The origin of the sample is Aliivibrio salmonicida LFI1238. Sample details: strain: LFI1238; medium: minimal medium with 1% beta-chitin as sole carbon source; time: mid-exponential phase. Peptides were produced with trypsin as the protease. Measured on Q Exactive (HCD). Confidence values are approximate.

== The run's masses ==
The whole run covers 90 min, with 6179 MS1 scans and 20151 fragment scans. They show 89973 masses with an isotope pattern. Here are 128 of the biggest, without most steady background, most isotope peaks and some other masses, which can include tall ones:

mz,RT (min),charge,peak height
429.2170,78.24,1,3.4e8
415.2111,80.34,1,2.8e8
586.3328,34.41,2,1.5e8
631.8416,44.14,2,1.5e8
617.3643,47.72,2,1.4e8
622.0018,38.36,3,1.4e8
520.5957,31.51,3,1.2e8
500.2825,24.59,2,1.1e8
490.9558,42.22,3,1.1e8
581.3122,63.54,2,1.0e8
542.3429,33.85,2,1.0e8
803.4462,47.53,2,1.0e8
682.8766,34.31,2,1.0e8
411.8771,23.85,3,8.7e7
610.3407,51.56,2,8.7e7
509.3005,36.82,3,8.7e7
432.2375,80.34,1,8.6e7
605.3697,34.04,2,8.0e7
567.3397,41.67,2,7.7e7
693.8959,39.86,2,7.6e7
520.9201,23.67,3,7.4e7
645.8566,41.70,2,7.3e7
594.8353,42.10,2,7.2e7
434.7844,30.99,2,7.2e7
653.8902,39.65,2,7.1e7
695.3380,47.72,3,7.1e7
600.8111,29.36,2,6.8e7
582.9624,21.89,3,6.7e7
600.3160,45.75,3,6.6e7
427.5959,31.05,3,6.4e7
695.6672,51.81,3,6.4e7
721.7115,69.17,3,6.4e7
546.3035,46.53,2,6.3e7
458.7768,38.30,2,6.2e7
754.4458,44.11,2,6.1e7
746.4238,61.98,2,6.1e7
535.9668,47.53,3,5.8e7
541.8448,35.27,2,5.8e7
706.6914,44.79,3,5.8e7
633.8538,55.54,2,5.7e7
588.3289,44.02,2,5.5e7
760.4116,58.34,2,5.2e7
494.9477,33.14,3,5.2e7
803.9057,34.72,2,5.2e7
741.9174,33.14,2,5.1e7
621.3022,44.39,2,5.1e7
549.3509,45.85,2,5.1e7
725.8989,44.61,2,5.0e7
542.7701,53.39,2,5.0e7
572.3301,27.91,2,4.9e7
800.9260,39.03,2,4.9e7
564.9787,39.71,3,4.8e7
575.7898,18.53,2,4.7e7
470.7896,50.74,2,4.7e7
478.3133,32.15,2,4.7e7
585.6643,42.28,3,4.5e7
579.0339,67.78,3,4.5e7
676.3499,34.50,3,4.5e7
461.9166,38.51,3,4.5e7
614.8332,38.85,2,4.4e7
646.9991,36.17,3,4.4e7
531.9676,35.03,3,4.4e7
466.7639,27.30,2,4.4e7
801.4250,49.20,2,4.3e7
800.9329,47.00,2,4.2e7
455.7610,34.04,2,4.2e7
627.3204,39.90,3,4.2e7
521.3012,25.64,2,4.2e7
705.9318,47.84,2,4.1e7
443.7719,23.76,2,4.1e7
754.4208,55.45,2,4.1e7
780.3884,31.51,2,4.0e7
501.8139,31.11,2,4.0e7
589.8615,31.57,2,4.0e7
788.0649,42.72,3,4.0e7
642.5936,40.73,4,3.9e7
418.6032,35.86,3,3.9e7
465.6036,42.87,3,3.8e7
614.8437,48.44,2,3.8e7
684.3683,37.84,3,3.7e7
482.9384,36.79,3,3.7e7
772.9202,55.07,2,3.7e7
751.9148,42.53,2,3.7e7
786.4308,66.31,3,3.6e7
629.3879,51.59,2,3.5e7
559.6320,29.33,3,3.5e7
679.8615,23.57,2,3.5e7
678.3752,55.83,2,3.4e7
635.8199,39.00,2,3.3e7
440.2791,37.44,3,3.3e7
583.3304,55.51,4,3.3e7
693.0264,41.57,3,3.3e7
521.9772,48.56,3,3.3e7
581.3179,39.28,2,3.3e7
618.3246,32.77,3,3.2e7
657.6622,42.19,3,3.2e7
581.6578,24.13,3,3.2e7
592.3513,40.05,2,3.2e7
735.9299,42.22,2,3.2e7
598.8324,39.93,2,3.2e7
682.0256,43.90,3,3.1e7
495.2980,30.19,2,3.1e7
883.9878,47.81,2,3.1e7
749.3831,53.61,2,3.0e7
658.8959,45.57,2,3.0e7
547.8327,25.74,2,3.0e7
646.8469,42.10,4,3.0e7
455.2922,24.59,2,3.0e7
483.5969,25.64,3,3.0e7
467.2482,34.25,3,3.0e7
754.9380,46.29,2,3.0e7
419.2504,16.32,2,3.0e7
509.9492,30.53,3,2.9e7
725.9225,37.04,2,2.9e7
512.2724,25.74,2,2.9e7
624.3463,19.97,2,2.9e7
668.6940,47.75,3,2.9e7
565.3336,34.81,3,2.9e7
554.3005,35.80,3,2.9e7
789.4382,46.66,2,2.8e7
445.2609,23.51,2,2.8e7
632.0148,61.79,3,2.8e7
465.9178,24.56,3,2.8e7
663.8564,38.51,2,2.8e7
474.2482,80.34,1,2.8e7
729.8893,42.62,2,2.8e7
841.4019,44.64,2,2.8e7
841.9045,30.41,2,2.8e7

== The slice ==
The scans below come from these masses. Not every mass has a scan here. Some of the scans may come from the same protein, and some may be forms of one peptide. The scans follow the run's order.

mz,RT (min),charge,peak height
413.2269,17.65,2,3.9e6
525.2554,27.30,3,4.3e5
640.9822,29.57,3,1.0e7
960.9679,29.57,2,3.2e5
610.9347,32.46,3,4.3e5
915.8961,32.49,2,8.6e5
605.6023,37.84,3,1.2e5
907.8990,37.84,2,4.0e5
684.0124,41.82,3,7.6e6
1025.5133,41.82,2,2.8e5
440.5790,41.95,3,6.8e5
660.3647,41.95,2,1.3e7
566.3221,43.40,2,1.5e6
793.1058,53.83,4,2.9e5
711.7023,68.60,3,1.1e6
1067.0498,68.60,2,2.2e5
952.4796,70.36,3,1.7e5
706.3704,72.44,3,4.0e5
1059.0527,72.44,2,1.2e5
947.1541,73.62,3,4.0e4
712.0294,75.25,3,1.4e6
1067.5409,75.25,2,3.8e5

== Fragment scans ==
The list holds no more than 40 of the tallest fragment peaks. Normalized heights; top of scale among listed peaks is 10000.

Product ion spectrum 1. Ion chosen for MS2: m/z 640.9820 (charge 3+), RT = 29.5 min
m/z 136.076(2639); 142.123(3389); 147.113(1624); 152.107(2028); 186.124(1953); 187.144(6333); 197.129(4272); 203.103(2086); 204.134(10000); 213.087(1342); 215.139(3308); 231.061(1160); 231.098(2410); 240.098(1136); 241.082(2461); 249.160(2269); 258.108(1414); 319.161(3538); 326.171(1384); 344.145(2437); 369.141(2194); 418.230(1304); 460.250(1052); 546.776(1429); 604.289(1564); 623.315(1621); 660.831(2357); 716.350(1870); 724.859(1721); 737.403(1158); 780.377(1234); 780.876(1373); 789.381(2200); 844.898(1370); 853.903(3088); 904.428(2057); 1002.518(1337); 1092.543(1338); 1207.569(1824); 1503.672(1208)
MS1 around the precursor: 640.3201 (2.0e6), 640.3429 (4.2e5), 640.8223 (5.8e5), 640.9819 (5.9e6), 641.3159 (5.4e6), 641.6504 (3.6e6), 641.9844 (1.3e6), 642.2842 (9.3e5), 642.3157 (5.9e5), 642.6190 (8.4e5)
What each peak is:
  147.113 y(1) +K
  204.134 y(2) +G
  319.161 y(3) +D
  418.230 y(4) +V
  1092.543 y(9)
  546.776 y(9)++
  1207.569 y(10) +D
  604.289 y(10)++
  660.831 y(11)++ +L
  724.859 y(12)++ +Q
  789.381 y(13)++ +E
  853.903 y(14)++ +E
  904.428 y(15)++ +T
  215.139 b(2) +LT
  186.124 y(2)-H2O
  716.350 y(12)-NH3++
  780.377 y(13)-H2O++
  780.876 y(13)-NH3++
  844.898 y(14)-H2O++
  197.129 b(2)-H2O
  326.171 b(3)-H2O
  187.144 a(2)
  203.103 internal-TE-CO
  213.087 internal-TE-H2O
  231.098 internal-TE
  240.098 internal-EQ-H2O
  258.108 internal-EQ
  344.145 internal-EVD
Putative peptide: LTEEQLDNFRQEVDGK
Reliability: 0.99
Other possibilities: n/a
From: Pyruvate dehydrogenase E1 component (aceE, B6ELF6)

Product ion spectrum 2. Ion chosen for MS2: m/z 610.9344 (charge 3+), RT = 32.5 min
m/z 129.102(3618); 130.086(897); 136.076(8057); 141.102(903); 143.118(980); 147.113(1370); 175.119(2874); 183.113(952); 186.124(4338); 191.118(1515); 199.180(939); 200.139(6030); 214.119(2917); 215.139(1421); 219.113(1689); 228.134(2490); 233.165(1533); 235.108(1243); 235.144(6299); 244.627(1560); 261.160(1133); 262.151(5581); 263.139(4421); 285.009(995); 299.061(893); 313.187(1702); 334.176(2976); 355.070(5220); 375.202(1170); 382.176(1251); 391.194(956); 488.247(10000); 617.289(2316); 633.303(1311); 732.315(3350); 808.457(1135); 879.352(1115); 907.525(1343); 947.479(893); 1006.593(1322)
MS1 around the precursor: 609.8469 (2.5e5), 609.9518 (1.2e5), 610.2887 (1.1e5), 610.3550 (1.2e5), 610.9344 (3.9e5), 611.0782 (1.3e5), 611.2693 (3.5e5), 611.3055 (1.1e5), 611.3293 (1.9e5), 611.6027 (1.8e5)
What each peak is:
  175.119 y(1) +R
  262.151 y(2) +S
  391.194 y(3) +E
  488.247 y(4) +P
  244.627 y(4)++
  617.289 y(5) +E
  732.315 y(6) +D
  879.352 y(7) +M(ox)
  263.139 b(2) +VY
  334.176 b(3) +A
  235.144 a(2)
  191.118 internal-AF-CO
  219.113 internal-AF
  233.165 internal-FL-CO
  235.108 internal-YA
  261.160 internal-FL
  382.176 internal-YAF
  136.076 imm(Y)
Putative peptide: VYAFLGDGEM(ox)DEPESR
Reliability: 0.99
Other possibilities: n/a
From: Pyruvate dehydrogenase E1 component (aceE, B6ELF6)
Likely interfering peptide: NVVVSLAYQVK [z=2] - y(1) 147.113, b(2) 214.119, b(3) 313.187, y(7) 808.457, y(8) 907.525, y(9) 1006.593

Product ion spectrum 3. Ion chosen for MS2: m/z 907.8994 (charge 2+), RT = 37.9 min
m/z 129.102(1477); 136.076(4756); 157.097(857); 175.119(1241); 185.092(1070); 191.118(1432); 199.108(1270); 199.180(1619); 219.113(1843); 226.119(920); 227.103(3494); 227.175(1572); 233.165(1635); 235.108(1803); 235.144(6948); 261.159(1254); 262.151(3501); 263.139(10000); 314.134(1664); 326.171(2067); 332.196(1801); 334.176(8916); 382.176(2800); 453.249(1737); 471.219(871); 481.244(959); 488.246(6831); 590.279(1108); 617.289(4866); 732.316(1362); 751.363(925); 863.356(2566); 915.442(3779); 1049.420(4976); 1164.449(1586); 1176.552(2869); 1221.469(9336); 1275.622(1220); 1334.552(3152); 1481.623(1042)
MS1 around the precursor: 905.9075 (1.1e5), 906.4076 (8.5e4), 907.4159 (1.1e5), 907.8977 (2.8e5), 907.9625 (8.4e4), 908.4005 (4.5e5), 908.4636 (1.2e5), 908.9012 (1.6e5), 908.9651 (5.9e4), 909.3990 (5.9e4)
Compared with scan 2, this peptide measures about 16.00 Da lighter. Shared peaks include that scan's b(2), b(3), y(1), y(2), y(4), y(5) and y(6). Shifted by that mass: that scan's y(7) to 863.356.
What each peak is:
  175.119 y(1) +R
  262.151 y(2) +S
  488.246 y(4) +PE
  617.289 y(5) +E
  732.316 y(6) +D
  863.356 y(7) +M
  1049.420 y(9) +GE
  1164.449 y(10) +D
  1221.469 y(11) +G
  1334.552 y(12) +L
  1481.623 y(13) +F
  263.139 b(2) +VY
  334.176 b(3) +A
  481.244 b(4) +F
  471.219 y(4)-NH3
  235.144 a(2)
  453.249 a(4)
  191.118 internal-AF-CO
  199.108 internal-EP-CO
  219.113 internal-AF
  227.103 internal-EP
  233.165 internal-FL-CO
  235.108 internal-YA
  261.159 internal-FL
  314.134 internal-PES
  332.196 internal-AFL
  382.176 internal-YAF
  136.076 imm(Y)
Putative peptide: VYAFLGDGEMDEPESR
Reliability: 0.99
Other possibilities: n/a
From: Pyruvate dehydrogenase E1 component (aceE, B6ELF6)

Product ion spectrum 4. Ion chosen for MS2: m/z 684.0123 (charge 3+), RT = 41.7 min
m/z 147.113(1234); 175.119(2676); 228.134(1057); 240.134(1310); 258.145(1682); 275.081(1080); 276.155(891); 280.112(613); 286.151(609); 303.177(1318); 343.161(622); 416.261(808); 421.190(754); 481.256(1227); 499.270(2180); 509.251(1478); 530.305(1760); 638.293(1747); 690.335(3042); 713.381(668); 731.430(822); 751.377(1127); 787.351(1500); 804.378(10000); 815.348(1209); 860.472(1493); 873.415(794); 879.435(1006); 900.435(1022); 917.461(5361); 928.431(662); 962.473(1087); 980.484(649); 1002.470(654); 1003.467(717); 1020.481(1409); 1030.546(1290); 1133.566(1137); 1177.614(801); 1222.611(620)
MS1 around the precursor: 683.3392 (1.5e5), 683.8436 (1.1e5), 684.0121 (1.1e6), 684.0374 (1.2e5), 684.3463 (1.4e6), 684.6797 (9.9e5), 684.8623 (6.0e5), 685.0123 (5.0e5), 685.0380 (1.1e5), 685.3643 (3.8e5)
What each peak is:
  175.119 y(1) +R
  303.177 y(2) +Q
  416.261 y(3) +L
  530.305 y(4) +N
  690.335 y(5) +C(cam)
  804.378 y(6) +N
  917.461 y(7) +I
  1030.546 y(8) +L
  1177.614 y(9) +F
  258.145 b(2) +EK
  713.381 b(6)
  873.415 b(7) +C(cam)
  1020.481 b(8) +F
  1133.566 b(9) +L
  286.151 y(2)-NH3
  787.351 y(6)-NH3
  900.435 y(7)-NH3
  240.134 b(2)-H2O
  1002.470 b(8)-H2O
  228.134 internal-NL
  275.081 internal-NC(cam)
  343.161 internal-LDN
  421.190 internal-LC(cam)F
  1003.467 b(8)-H2O isotope
Putative peptide: EKLDNLC(cam)FLINC(cam)NLQR
Reliability: 0.99
Other possibilities: n/a
From: Pyruvate dehydrogenase E1 component (aceE, B6ELF6)

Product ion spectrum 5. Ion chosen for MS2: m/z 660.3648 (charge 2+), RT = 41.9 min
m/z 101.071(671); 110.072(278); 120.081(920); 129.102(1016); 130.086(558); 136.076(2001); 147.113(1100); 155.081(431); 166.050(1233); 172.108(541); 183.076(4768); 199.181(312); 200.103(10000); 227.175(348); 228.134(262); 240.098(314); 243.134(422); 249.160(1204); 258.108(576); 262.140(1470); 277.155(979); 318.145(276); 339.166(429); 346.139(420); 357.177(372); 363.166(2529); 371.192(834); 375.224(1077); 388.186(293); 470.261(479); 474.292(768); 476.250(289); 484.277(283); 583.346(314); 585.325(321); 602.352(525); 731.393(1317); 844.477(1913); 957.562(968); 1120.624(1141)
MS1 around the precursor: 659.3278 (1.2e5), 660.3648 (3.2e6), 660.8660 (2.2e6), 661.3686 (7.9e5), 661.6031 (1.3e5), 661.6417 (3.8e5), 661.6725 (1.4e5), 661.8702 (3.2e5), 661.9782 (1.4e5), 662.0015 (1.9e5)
What each peak is:
  147.113 y(1) +K
  262.140 y(2) +D
  375.224 y(3) +L
  474.292 y(4) +V
  602.352 y(5) +Q
  731.393 y(6) +E
  844.477 y(7) +L
  957.562 y(8) +L
  1120.624 y(9) +Y
  200.103 b(2) +AQ
  363.166 b(3) +Y
  476.250 b(4) +L
  129.102 y(1)-H2O
  130.086 y(1)-NH3
  585.325 y(5)-NH3
  183.076 b(2)-NH3
  346.139 b(3)-NH3
  172.108 a(2)
  199.181 internal-LL-CO
  227.175 internal-LL
  228.134 internal-QV
  240.098 internal-EQ-H2O
  243.134 internal-LE
  249.160 internal-YL-CO
  258.108 internal-EQ
  277.155 internal-YL
  339.166 internal-EQV-H2O
  357.177 internal-EQV
  371.192 internal-LEQ
  470.261 internal-LEQV
  484.277 internal-LLEQ
  101.071 imm(Q)
  136.076 imm(Y)
Putative peptide: AQYLLEQVLDK
Reliability: 0.99
Other possibilities: n/a
From: Pyruvate dehydrogenase E1 component (aceE, B6ELF6)

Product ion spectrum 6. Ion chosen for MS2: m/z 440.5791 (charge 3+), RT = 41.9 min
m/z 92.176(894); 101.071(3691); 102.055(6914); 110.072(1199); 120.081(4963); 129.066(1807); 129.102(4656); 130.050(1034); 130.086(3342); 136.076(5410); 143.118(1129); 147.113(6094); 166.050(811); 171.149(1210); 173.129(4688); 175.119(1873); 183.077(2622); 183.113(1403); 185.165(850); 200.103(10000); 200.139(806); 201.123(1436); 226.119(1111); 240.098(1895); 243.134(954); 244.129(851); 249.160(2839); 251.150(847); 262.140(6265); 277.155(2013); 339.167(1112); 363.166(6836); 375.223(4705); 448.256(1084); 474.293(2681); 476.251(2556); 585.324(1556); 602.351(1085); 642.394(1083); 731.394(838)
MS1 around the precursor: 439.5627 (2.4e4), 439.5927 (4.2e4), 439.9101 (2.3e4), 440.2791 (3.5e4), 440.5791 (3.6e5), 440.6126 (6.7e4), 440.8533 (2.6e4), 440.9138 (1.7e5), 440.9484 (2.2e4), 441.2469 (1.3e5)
Same neutral mass as scan 5, at another charge and at about the same time. Recurring here: that scan's b(3), b(4), y(1), y(2), y(3), y(4), y(5) and y(6).
What each peak is:
  147.113 y(1) +K
  262.140 y(2) +D
  375.223 y(3) +L
  474.293 y(4) +V
  602.351 y(5) +Q
  731.394 y(6) +E
  200.103 b(2) +AQ
  363.166 b(3) +Y
  476.251 b(4) +L
  129.102 y(1)-H2O
  130.086 y(1)-NH3
  244.129 y(2)-H2O
  585.324 y(5)-NH3
  183.077 b(2)-NH3
  448.256 a(4)
  243.134 internal-LE
  249.160 internal-YL-CO
  277.155 internal-YL
  101.071 imm(Q)
  102.055 imm(E)
  136.076 imm(Y)
Putative peptide: AQYLLEQVLDK
Reliability: 0.99
Other possibilities: n/a
From: Pyruvate dehydrogenase E1 component (aceE, B6ELF6)

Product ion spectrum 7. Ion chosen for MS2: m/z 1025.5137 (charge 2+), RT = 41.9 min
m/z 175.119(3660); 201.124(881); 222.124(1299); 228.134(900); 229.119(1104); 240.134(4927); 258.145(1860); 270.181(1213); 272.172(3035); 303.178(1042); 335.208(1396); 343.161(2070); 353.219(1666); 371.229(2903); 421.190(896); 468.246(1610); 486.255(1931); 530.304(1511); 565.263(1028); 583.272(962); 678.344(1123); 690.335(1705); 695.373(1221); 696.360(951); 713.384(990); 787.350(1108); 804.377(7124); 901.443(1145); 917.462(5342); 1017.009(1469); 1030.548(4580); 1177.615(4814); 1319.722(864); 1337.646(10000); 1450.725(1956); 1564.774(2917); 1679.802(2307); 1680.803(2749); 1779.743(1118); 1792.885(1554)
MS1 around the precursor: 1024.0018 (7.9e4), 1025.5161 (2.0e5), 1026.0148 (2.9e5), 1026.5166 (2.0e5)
The same neutral mass as scan 4, at another charge and at about the same time. The peaks in common include that scan's y(1), y(2), y(4), y(5), y(6), y(7), y(8) and y(9).
What each peak is:
  175.119 y(1) +R
  303.178 y(2) +Q
  530.304 y(4) +NL
  690.335 y(5) +C(cam)
  804.377 y(6) +N
  917.462 y(7) +I
  1030.548 y(8) +L
  1177.615 y(9) +F
  1337.646 y(10) +C(cam)
  1450.725 y(11) +L
  1564.774 y(12) +N
  1679.802 y(13) +D
  1792.885 y(14) +L
  258.145 b(2) +EK
  371.229 b(3) +L
  486.255 b(4) +D
  713.384 b(6) +NL
  787.350 y(6)-NH3
  240.134 b(2)-H2O
  353.219 b(3)-H2O
  468.246 b(4)-H2O
  583.272 b(5)-NH3
  695.373 b(6)-H2O
  696.360 b(6)-NH3
  1017.009 p-NH3++
  201.124 internal-LD-CO
  228.134 internal-NL
  229.119 internal-LD
  343.161 internal-LDN
  421.190 internal-LC(cam)F
  1680.803 y(13) isotope
Putative peptide: EKLDNLC(cam)FLINC(cam)NLQR
Reliability: 0.99
Other possibilities: n/a
From: Pyruvate dehydrogenase E1 component (aceE, B6ELF6)

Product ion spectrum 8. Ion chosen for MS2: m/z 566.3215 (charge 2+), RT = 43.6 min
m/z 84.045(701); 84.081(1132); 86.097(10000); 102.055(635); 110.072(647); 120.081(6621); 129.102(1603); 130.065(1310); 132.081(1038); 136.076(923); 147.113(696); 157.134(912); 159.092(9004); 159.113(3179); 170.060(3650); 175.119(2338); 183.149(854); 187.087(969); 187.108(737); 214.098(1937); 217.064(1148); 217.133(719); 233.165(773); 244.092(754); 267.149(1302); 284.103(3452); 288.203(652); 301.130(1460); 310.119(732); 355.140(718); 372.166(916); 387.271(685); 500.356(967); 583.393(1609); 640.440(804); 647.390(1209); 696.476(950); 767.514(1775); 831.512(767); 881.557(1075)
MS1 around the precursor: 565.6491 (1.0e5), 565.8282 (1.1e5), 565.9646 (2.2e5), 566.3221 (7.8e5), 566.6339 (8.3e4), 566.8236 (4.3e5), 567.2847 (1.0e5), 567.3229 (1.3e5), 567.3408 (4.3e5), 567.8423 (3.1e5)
What each peak is:
  175.119 y(1) +R
  288.203 y(2) +L
  387.271 y(3) +V
  500.356 y(4) +I
  647.390 y(5) +M(ox)
  831.512 y(7) +AI
  301.130 b(2) +WN
  372.166 b(3) +A
  583.393 y(5)-CH4SO
  696.476 y(6)-CH4SO
  767.514 y(7)-CH4SO
  881.557 y(8)-CH4SO
  284.103 b(2)-NH3
  355.140 b(3)-NH3
  86.097 imm(L/I)
  159.092 imm(W)
Putative peptide: WNAIM(ox)IVLR
Reliability: 0.99
Other possibilities: n/a
From: Pyruvate dehydrogenase E1 component (aceE, B6ELF6)

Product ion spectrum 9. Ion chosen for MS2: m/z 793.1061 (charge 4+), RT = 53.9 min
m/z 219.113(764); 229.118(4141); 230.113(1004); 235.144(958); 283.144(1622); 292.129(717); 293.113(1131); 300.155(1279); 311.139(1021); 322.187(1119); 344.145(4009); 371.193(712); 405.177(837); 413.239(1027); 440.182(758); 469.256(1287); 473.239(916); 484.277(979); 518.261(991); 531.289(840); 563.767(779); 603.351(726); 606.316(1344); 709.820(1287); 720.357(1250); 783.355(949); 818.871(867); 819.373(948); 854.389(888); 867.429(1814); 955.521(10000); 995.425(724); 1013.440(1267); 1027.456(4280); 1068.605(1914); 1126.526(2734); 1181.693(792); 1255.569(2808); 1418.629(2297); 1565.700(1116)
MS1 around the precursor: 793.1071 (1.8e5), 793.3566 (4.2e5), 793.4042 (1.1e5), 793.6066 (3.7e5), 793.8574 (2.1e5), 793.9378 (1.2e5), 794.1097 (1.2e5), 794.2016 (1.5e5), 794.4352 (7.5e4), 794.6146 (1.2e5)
What each peak is:
  322.187 y(2) +FR
  469.256 y(3) +F
  606.316 y(4) +H
  720.357 y(5) +N
  867.429 y(6) +F
  1027.456 y(7) +C(cam)
  1126.526 y(8) +V
  563.767 y(8)++
  1255.569 y(9) +E
  1418.629 y(10) +Y
  709.820 y(10)++
  1565.700 y(11) +F
  783.355 y(11)++
  818.871 y(12)++ +A
  854.389 y(13)++ +A
  229.118 b(2) +DL
  344.145 b(3) +D
  1013.440 b(10)
  995.425 b(10)-H2O
  230.113 internal-SAA
  283.144 internal-FY-CO
  292.129 internal-YQ
  293.113 internal-YE
  311.139 internal-FY
  440.182 internal-FYE
  819.373 y(12)++ isotope
Putative peptide: DLDLGGHM(ox)ASYQSAAAFYEVC(cam)FNHFFR
Reliability: 0.99
Other possibilities: n/a
From: Pyruvate dehydrogenase E1 component (aceE, B6ELF6)
Likely interfering peptide: FAGELLPVIDNLER [z=2] - b(2) 219.113, b(4) 405.177, b(5) 518.261, y(4) 531.289, y(8) 955.521, y(9) 1068.605, y(10) 1181.693

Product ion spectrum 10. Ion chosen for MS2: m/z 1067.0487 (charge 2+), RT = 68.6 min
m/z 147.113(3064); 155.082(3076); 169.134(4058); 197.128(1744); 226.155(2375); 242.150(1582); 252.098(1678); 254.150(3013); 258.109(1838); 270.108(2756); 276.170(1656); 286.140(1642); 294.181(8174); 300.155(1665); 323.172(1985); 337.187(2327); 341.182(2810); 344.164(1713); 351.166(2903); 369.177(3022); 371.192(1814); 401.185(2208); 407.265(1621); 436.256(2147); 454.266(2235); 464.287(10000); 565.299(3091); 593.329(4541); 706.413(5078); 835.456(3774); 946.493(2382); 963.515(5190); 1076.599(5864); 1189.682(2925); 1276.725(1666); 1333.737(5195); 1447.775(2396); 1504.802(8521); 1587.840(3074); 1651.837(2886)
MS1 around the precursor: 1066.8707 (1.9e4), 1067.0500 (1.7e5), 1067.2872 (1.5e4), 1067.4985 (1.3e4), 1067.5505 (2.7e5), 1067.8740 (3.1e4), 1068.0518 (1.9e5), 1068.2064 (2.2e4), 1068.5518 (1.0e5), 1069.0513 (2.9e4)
What each peak is:
  147.113 y(1) +K
  294.181 y(2) +F
  407.265 y(3) +L
  464.287 y(4) +G
  593.329 y(5) +E
  706.413 y(6) +L
  835.456 y(7) +E
  963.515 y(8) +Q
  1076.599 y(9) +I
  1189.682 y(10) +I
  1276.725 y(11) +S
  1333.737 y(12) +G
  1447.775 y(13) +N
  1504.802 y(14) +G
  1651.837 y(15) +M(ox)
  286.140 b(3) +LDG
  276.170 y(2)-H2O
  946.493 y(8)-NH3
  1587.840 y(15)-CH4SO
  565.299 b(6)-CH4SO
  155.082 internal-GP
  169.134 internal-PV-CO
  197.128 internal-PV
  242.150 internal-IQ
  254.150 internal-GPV
  258.109 internal-QE
  270.108 internal-DGP
  300.155 internal-LEG
  344.164 internal-PVM(ox)
  369.177 internal-DGPV
  371.192 internal-IQE
  401.185 internal-GPVM(ox)
Putative peptide: LDGPVM(ox)GNGSIIQELEGLFK
Reliability: 0.99
Other possibilities: n/a
From: Pyruvate dehydrogenase E1 component (aceE, B6ELF6)

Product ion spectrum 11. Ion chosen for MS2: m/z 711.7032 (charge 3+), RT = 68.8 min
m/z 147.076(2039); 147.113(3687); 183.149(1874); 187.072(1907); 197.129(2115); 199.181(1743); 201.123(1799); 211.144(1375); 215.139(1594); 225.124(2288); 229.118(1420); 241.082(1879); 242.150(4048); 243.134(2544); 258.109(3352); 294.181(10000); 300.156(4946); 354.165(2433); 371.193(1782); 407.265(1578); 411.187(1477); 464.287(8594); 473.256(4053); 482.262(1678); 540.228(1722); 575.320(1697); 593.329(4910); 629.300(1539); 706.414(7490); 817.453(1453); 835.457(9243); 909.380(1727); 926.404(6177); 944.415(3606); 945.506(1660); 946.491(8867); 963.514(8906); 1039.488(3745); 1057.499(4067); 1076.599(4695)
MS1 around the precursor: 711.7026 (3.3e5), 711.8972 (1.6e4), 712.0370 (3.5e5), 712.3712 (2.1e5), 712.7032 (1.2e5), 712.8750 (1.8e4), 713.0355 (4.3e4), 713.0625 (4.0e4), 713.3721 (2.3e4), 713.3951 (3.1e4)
The same neutral mass as scan 10, in a different charge state and at about the same time. Recurring here: that scan's y(2), y(3), y(4), y(5), y(6), y(7), y(8) and y(9).
What each peak is:
  147.113 y(1) +K
  294.181 y(2) +F
  407.265 y(3) +L
  464.287 y(4) +G
  593.329 y(5) +E
  706.414 y(6) +L
  835.457 y(7) +E
  963.514 y(8) +Q
  1076.599 y(9) +I
  229.118 b(2) +LD
  482.262 b(5) +GPV
  629.300 b(6) +M(ox)
  944.415 b(10)
  1057.499 b(11) +I
  575.320 y(5)-H2O
  817.453 y(7)-H2O
  945.506 y(8)-H2O
  946.491 y(8)-NH3
  473.256 y(8)-H2O++
  926.404 b(10)-H2O
  1039.488 b(11)-H2O
  201.123 a(2)
  187.072 internal-EG
  197.129 internal-PV
  215.139 internal-EL-CO
  225.124 internal-EL-H2O
  242.150 internal-IQ
  243.134 internal-EL
  258.109 internal-QE
  300.156 internal-LEG
  371.193 internal-IQE
Putative peptide: LDGPVM(ox)GNGSIIQELEGLFK
Reliability: 0.99
Other possibilities: n/a
From: Pyruvate dehydrogenase E1 component (aceE, B6ELF6)

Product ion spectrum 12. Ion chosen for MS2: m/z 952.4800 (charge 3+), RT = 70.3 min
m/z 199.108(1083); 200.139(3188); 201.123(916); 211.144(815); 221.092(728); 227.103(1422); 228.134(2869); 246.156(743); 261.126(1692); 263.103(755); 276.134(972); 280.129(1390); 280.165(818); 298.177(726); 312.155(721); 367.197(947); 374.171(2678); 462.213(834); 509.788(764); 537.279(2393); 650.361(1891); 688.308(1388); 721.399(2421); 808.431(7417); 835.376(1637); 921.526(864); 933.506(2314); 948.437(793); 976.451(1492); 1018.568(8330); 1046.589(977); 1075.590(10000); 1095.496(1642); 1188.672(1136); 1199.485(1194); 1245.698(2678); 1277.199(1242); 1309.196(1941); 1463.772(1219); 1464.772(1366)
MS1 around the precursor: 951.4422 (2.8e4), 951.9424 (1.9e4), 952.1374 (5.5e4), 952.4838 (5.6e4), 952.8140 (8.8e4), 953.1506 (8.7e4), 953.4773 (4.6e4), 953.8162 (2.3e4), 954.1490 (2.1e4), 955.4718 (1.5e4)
What each peak is:
  246.156 y(2) +AR
  537.279 y(4) +YQ
  650.361 y(5) +I
  721.399 y(6) +A
  808.431 y(7) +S
  1018.568 y(9) +PI
  509.788 y(9)++
  1075.590 y(10) +G
  1188.672 y(11) +L
  1245.698 y(12) +G
  1463.772 y(14) +SM
  261.126 b(2) +LM(ox)
  948.437 b(7)
  1095.496 b(8) +F
  199.108 internal-PT
  201.123 internal-TV
  211.144 internal-PI
  227.103 internal-PE
  228.134 internal-GLG
  276.134 internal-QF
  280.165 internal-PTV-H2O
  298.177 internal-PTV
  374.171 internal-PEF
  462.213 internal-FWQ
  688.308 internal-PEFWQ
  835.376 internal-PEFWQF
  1464.772 y(14) isotope
Putative peptide: LM(ox)PEFWQFPTVSMGLGPISAIYQAR
Reliability: 0.99
Other possibilities: n/a
From: Pyruvate dehydrogenase E1 component (aceE, B6ELF6)

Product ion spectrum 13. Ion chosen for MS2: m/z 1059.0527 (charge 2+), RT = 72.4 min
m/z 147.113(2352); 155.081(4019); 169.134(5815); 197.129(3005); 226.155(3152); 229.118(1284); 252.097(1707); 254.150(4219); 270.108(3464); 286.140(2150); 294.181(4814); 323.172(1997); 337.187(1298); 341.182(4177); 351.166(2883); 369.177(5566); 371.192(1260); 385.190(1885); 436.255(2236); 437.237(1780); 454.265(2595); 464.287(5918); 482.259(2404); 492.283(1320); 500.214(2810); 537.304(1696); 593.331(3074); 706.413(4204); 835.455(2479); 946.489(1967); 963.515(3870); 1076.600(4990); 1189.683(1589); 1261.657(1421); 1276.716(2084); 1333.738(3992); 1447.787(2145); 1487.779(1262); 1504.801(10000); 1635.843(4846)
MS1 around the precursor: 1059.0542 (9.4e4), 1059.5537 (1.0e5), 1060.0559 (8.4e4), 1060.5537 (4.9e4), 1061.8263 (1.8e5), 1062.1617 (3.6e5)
Relative to scan 10, the neutral mass is about 15.99 Da lighter. Recurring here: that scan's y(7), y(8), y(9), y(10), y(11), y(12), y(13) and y(14). Shifted by that mass: that scan's y(15) to 1635.843.
What each peak is:
  147.113 y(1) +K
  294.181 y(2) +F
  464.287 y(4) +GL
  593.331 y(5) +E
  706.413 y(6) +L
  835.455 y(7) +E
  963.515 y(8) +Q
  1076.600 y(9) +I
  1189.683 y(10) +I
  1276.716 y(11) +S
  1333.738 y(12) +G
  1447.787 y(13) +N
  1504.801 y(14) +G
  1635.843 y(15) +M
  229.118 b(2) +LD
  286.140 b(3) +G
  482.259 b(5) +PV
  946.489 y(8)-NH3
  1487.779 y(14)-NH3
  454.265 a(5)
  155.081 internal-GP
  169.134 internal-PV-CO
  197.129 internal-PV
  254.150 internal-GPV
  270.108 internal-DGP
  369.177 internal-DGPV
  371.192 internal-IQE
  385.190 internal-GPVM
Putative peptide: LDGPVMGNGSIIQELEGLFK
Reliability: 0.99
Other possibilities: n/a
From: Pyruvate dehydrogenase E1 component (aceE, B6ELF6)

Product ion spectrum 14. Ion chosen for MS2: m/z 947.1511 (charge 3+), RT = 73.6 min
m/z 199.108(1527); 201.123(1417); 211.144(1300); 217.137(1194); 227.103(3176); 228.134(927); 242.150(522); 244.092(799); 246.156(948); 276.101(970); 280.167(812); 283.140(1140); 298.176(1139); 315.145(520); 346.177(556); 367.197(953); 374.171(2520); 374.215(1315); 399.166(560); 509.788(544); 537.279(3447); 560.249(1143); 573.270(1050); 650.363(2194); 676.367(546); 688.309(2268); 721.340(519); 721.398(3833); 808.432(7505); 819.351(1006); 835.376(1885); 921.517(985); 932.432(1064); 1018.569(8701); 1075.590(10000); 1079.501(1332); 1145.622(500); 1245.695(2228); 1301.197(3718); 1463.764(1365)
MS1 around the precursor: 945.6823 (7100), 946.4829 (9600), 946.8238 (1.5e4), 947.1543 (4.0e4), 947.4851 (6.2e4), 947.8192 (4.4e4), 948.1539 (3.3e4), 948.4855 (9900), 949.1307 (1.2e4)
Against scan 12, this peptide measures about 15.99 Da lighter. Shared peaks include that scan's y(5), y(6), y(7), y(9), y(9)++, y(10), y(12) and y(14). Shifted by that mass: that scan's b(7) to 932.432, b(8) to 1079.501.
What each peak is:
  246.156 y(2) +AR
  374.215 y(3) +Q
  537.279 y(4) +Y
  650.363 y(5) +I
  721.398 y(6) +A
  808.432 y(7) +S
  921.517 y(8) +I
  1018.569 y(9) +P
  509.788 y(9)++
  1075.590 y(10) +G
  1245.695 y(12) +GL
  1463.764 y(14) +SM
  932.432 b(7)
  1079.501 b(8) +F
  217.137 a(2)
  199.108 internal-PT
  201.123 internal-TV
  211.144 internal-PI
  227.103 internal-PE
  228.134 internal-GLG
  276.101 internal-SMG
  280.167 internal-PTV-H2O
  298.176 internal-PTV
  315.145 internal-WQ
  346.177 internal-FPT
  374.171 internal-PEF
  560.249 internal-PEFW
  573.270 internal-PTVSMG
  688.309 internal-PEFWQ
  835.376 internal-PEFWQF
Putative peptide: LMPEFWQFPTVSMGLGPISAIYQAR
Reliability: 0.98
Other possibilities: n/a
From: Pyruvate dehydrogenase E1 component (aceE, B6ELF6)

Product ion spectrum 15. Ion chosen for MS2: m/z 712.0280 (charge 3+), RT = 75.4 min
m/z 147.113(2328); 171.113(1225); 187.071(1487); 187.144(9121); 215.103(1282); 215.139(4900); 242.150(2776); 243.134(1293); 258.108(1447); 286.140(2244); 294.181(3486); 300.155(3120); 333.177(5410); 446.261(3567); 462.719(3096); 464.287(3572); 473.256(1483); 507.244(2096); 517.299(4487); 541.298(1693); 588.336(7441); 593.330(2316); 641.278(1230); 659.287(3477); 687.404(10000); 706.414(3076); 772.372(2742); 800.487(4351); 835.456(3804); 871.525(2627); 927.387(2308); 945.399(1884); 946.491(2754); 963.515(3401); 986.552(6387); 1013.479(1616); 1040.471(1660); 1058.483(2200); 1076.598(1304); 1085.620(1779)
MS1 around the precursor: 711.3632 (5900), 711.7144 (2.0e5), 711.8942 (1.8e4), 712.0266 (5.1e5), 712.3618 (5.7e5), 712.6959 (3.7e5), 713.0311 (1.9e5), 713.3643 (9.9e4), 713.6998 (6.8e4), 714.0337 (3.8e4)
Relative to scan 11, the neutral mass is about 0.97 Da heavier. Shared peaks include that scan's y(1), y(2), y(4), y(5), y(6), y(7), y(8) and y(9). Moved by the same mass: that scan's b(10) to 945.399, b(11) to 1058.483.
What each peak is:
  147.113 y(1) +K
  294.181 y(2) +F
  464.287 y(4) +GL
  593.330 y(5) +E
  706.414 y(6) +L
  835.456 y(7) +E
  963.515 y(8) +Q
  1076.598 y(9) +I
  286.140 b(3) +LDG
  945.399 b(10)
  1058.483 b(11) +I
  946.491 y(8)-NH3
  473.256 y(8)-H2O++
  927.387 b(10)-H2O
  1040.471 b(11)-H2O
  300.155 internal-LEG
Putative peptide: LDGPVM(ox)GN(deam)GSIIQELEGLFK
Reliability: 0.90
Other possibilities: n/a
From: Pyruvate dehydrogenase E1 component (aceE, B6ELF6)

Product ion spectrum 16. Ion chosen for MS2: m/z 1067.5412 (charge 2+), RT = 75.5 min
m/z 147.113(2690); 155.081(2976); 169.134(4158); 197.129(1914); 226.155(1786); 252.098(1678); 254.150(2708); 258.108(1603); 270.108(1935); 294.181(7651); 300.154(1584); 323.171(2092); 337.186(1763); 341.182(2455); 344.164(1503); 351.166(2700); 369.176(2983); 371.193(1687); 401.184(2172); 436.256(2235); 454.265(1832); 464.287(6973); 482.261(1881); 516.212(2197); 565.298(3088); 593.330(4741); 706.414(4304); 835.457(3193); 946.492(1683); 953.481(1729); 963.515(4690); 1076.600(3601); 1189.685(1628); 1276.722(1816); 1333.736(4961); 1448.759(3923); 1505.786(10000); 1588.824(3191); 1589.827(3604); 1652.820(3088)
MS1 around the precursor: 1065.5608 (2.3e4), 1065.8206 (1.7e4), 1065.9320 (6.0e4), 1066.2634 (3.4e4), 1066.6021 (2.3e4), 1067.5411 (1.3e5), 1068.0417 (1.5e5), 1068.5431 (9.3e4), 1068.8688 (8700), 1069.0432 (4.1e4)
The same neutral mass as scan 15, at another charge and at about the same time. Recurring here: scan 15's y(1), y(2), y(4), y(5), y(6), y(7), y(8) and y(9).
What each peak is:
  147.113 y(1) +K
  294.181 y(2) +F
  464.287 y(4) +GL
  593.330 y(5) +E
  706.414 y(6) +L
  835.457 y(7) +E
  963.515 y(8) +Q
  1076.600 y(9) +I
  1189.685 y(10) +I
  1276.722 y(11) +S
  1333.736 y(12) +G
  1448.759 y(13) +N(deam)
  1505.786 y(14) +G
  1652.820 y(15) +M(ox)
  953.481 y(18)++ +GPV
  482.261 b(5)
  946.492 y(8)-NH3
  1588.824 y(15)-CH4SO
  565.298 b(6)-CH4SO
  454.265 a(5)
  155.081 internal-GP
  169.134 internal-PV-CO
  197.129 internal-PV
  254.150 internal-GPV
  258.108 internal-QE
  270.108 internal-DGP
  300.154 internal-LEG
  344.164 internal-PVM(ox)
  369.176 internal-DGPV
  371.193 internal-IQE
  401.184 internal-GPVM(ox)
  516.212 internal-PVM(ox)GN(deam)
  1589.827 y(15)-CH4SO isotope
Putative peptide: LDGPVM(ox)GN(deam)GSIIQELEGLFK
Reliability: 0.98
Other possibilities: n/a
From: Pyruvate dehydrogenase E1 component (aceE, B6ELF6)

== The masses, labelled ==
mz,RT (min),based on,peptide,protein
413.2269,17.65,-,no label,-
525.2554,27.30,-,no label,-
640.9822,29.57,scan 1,LTEEQLDNFRQEVDGK,aceE
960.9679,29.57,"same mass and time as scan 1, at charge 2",LTEEQLDNFRQEVDGK,aceE
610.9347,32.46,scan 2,VYAFLGDGEM(ox)DEPESR,aceE
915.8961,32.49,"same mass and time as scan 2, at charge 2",VYAFLGDGEM(ox)DEPESR,aceE
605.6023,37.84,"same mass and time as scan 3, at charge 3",VYAFLGDGEMDEPESR,aceE
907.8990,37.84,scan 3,VYAFLGDGEMDEPESR,aceE
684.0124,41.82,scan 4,EKLDNLC(cam)FLINC(cam)NLQR,aceE
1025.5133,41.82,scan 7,EKLDNLC(cam)FLINC(cam)NLQR,aceE
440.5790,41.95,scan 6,AQYLLEQVLDK,aceE
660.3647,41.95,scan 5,AQYLLEQVLDK,aceE
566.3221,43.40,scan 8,WNAIM(ox)IVLR,aceE
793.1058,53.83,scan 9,DLDLGGHM(ox)ASYQSAAAFYEVC(cam)FNHFFR,aceE
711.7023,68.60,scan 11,LDGPVM(ox)GNGSIIQELEGLFK,aceE
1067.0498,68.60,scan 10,LDGPVM(ox)GNGSIIQELEGLFK,aceE
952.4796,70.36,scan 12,LM(ox)PEFWQFPTVSMGLGPISAIYQAR,aceE
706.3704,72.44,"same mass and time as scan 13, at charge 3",LDGPVMGNGSIIQELEGLFK,aceE
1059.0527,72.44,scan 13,LDGPVMGNGSIIQELEGLFK,aceE
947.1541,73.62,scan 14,LMPEFWQFPTVSMGLGPISAIYQAR,aceE
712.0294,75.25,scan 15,LDGPVM(ox)GN(deam)GSIIQELEGLFK,aceE
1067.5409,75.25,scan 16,LDGPVM(ox)GN(deam)GSIIQELEGLFK,aceE

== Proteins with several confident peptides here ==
- Scans 1, 2, 3, 4, 5, 6, 7, 8, 9, 10, 11, 12, 13, 14, 15 and 16: 8 peptides of Pyruvate dehydrogenase E1 component (aceE, B6ELF6). These scans cover residues 32-42, 86-94, 99-125, 156-171, 181-205, 223-238 and 247-282 of its 887 residues.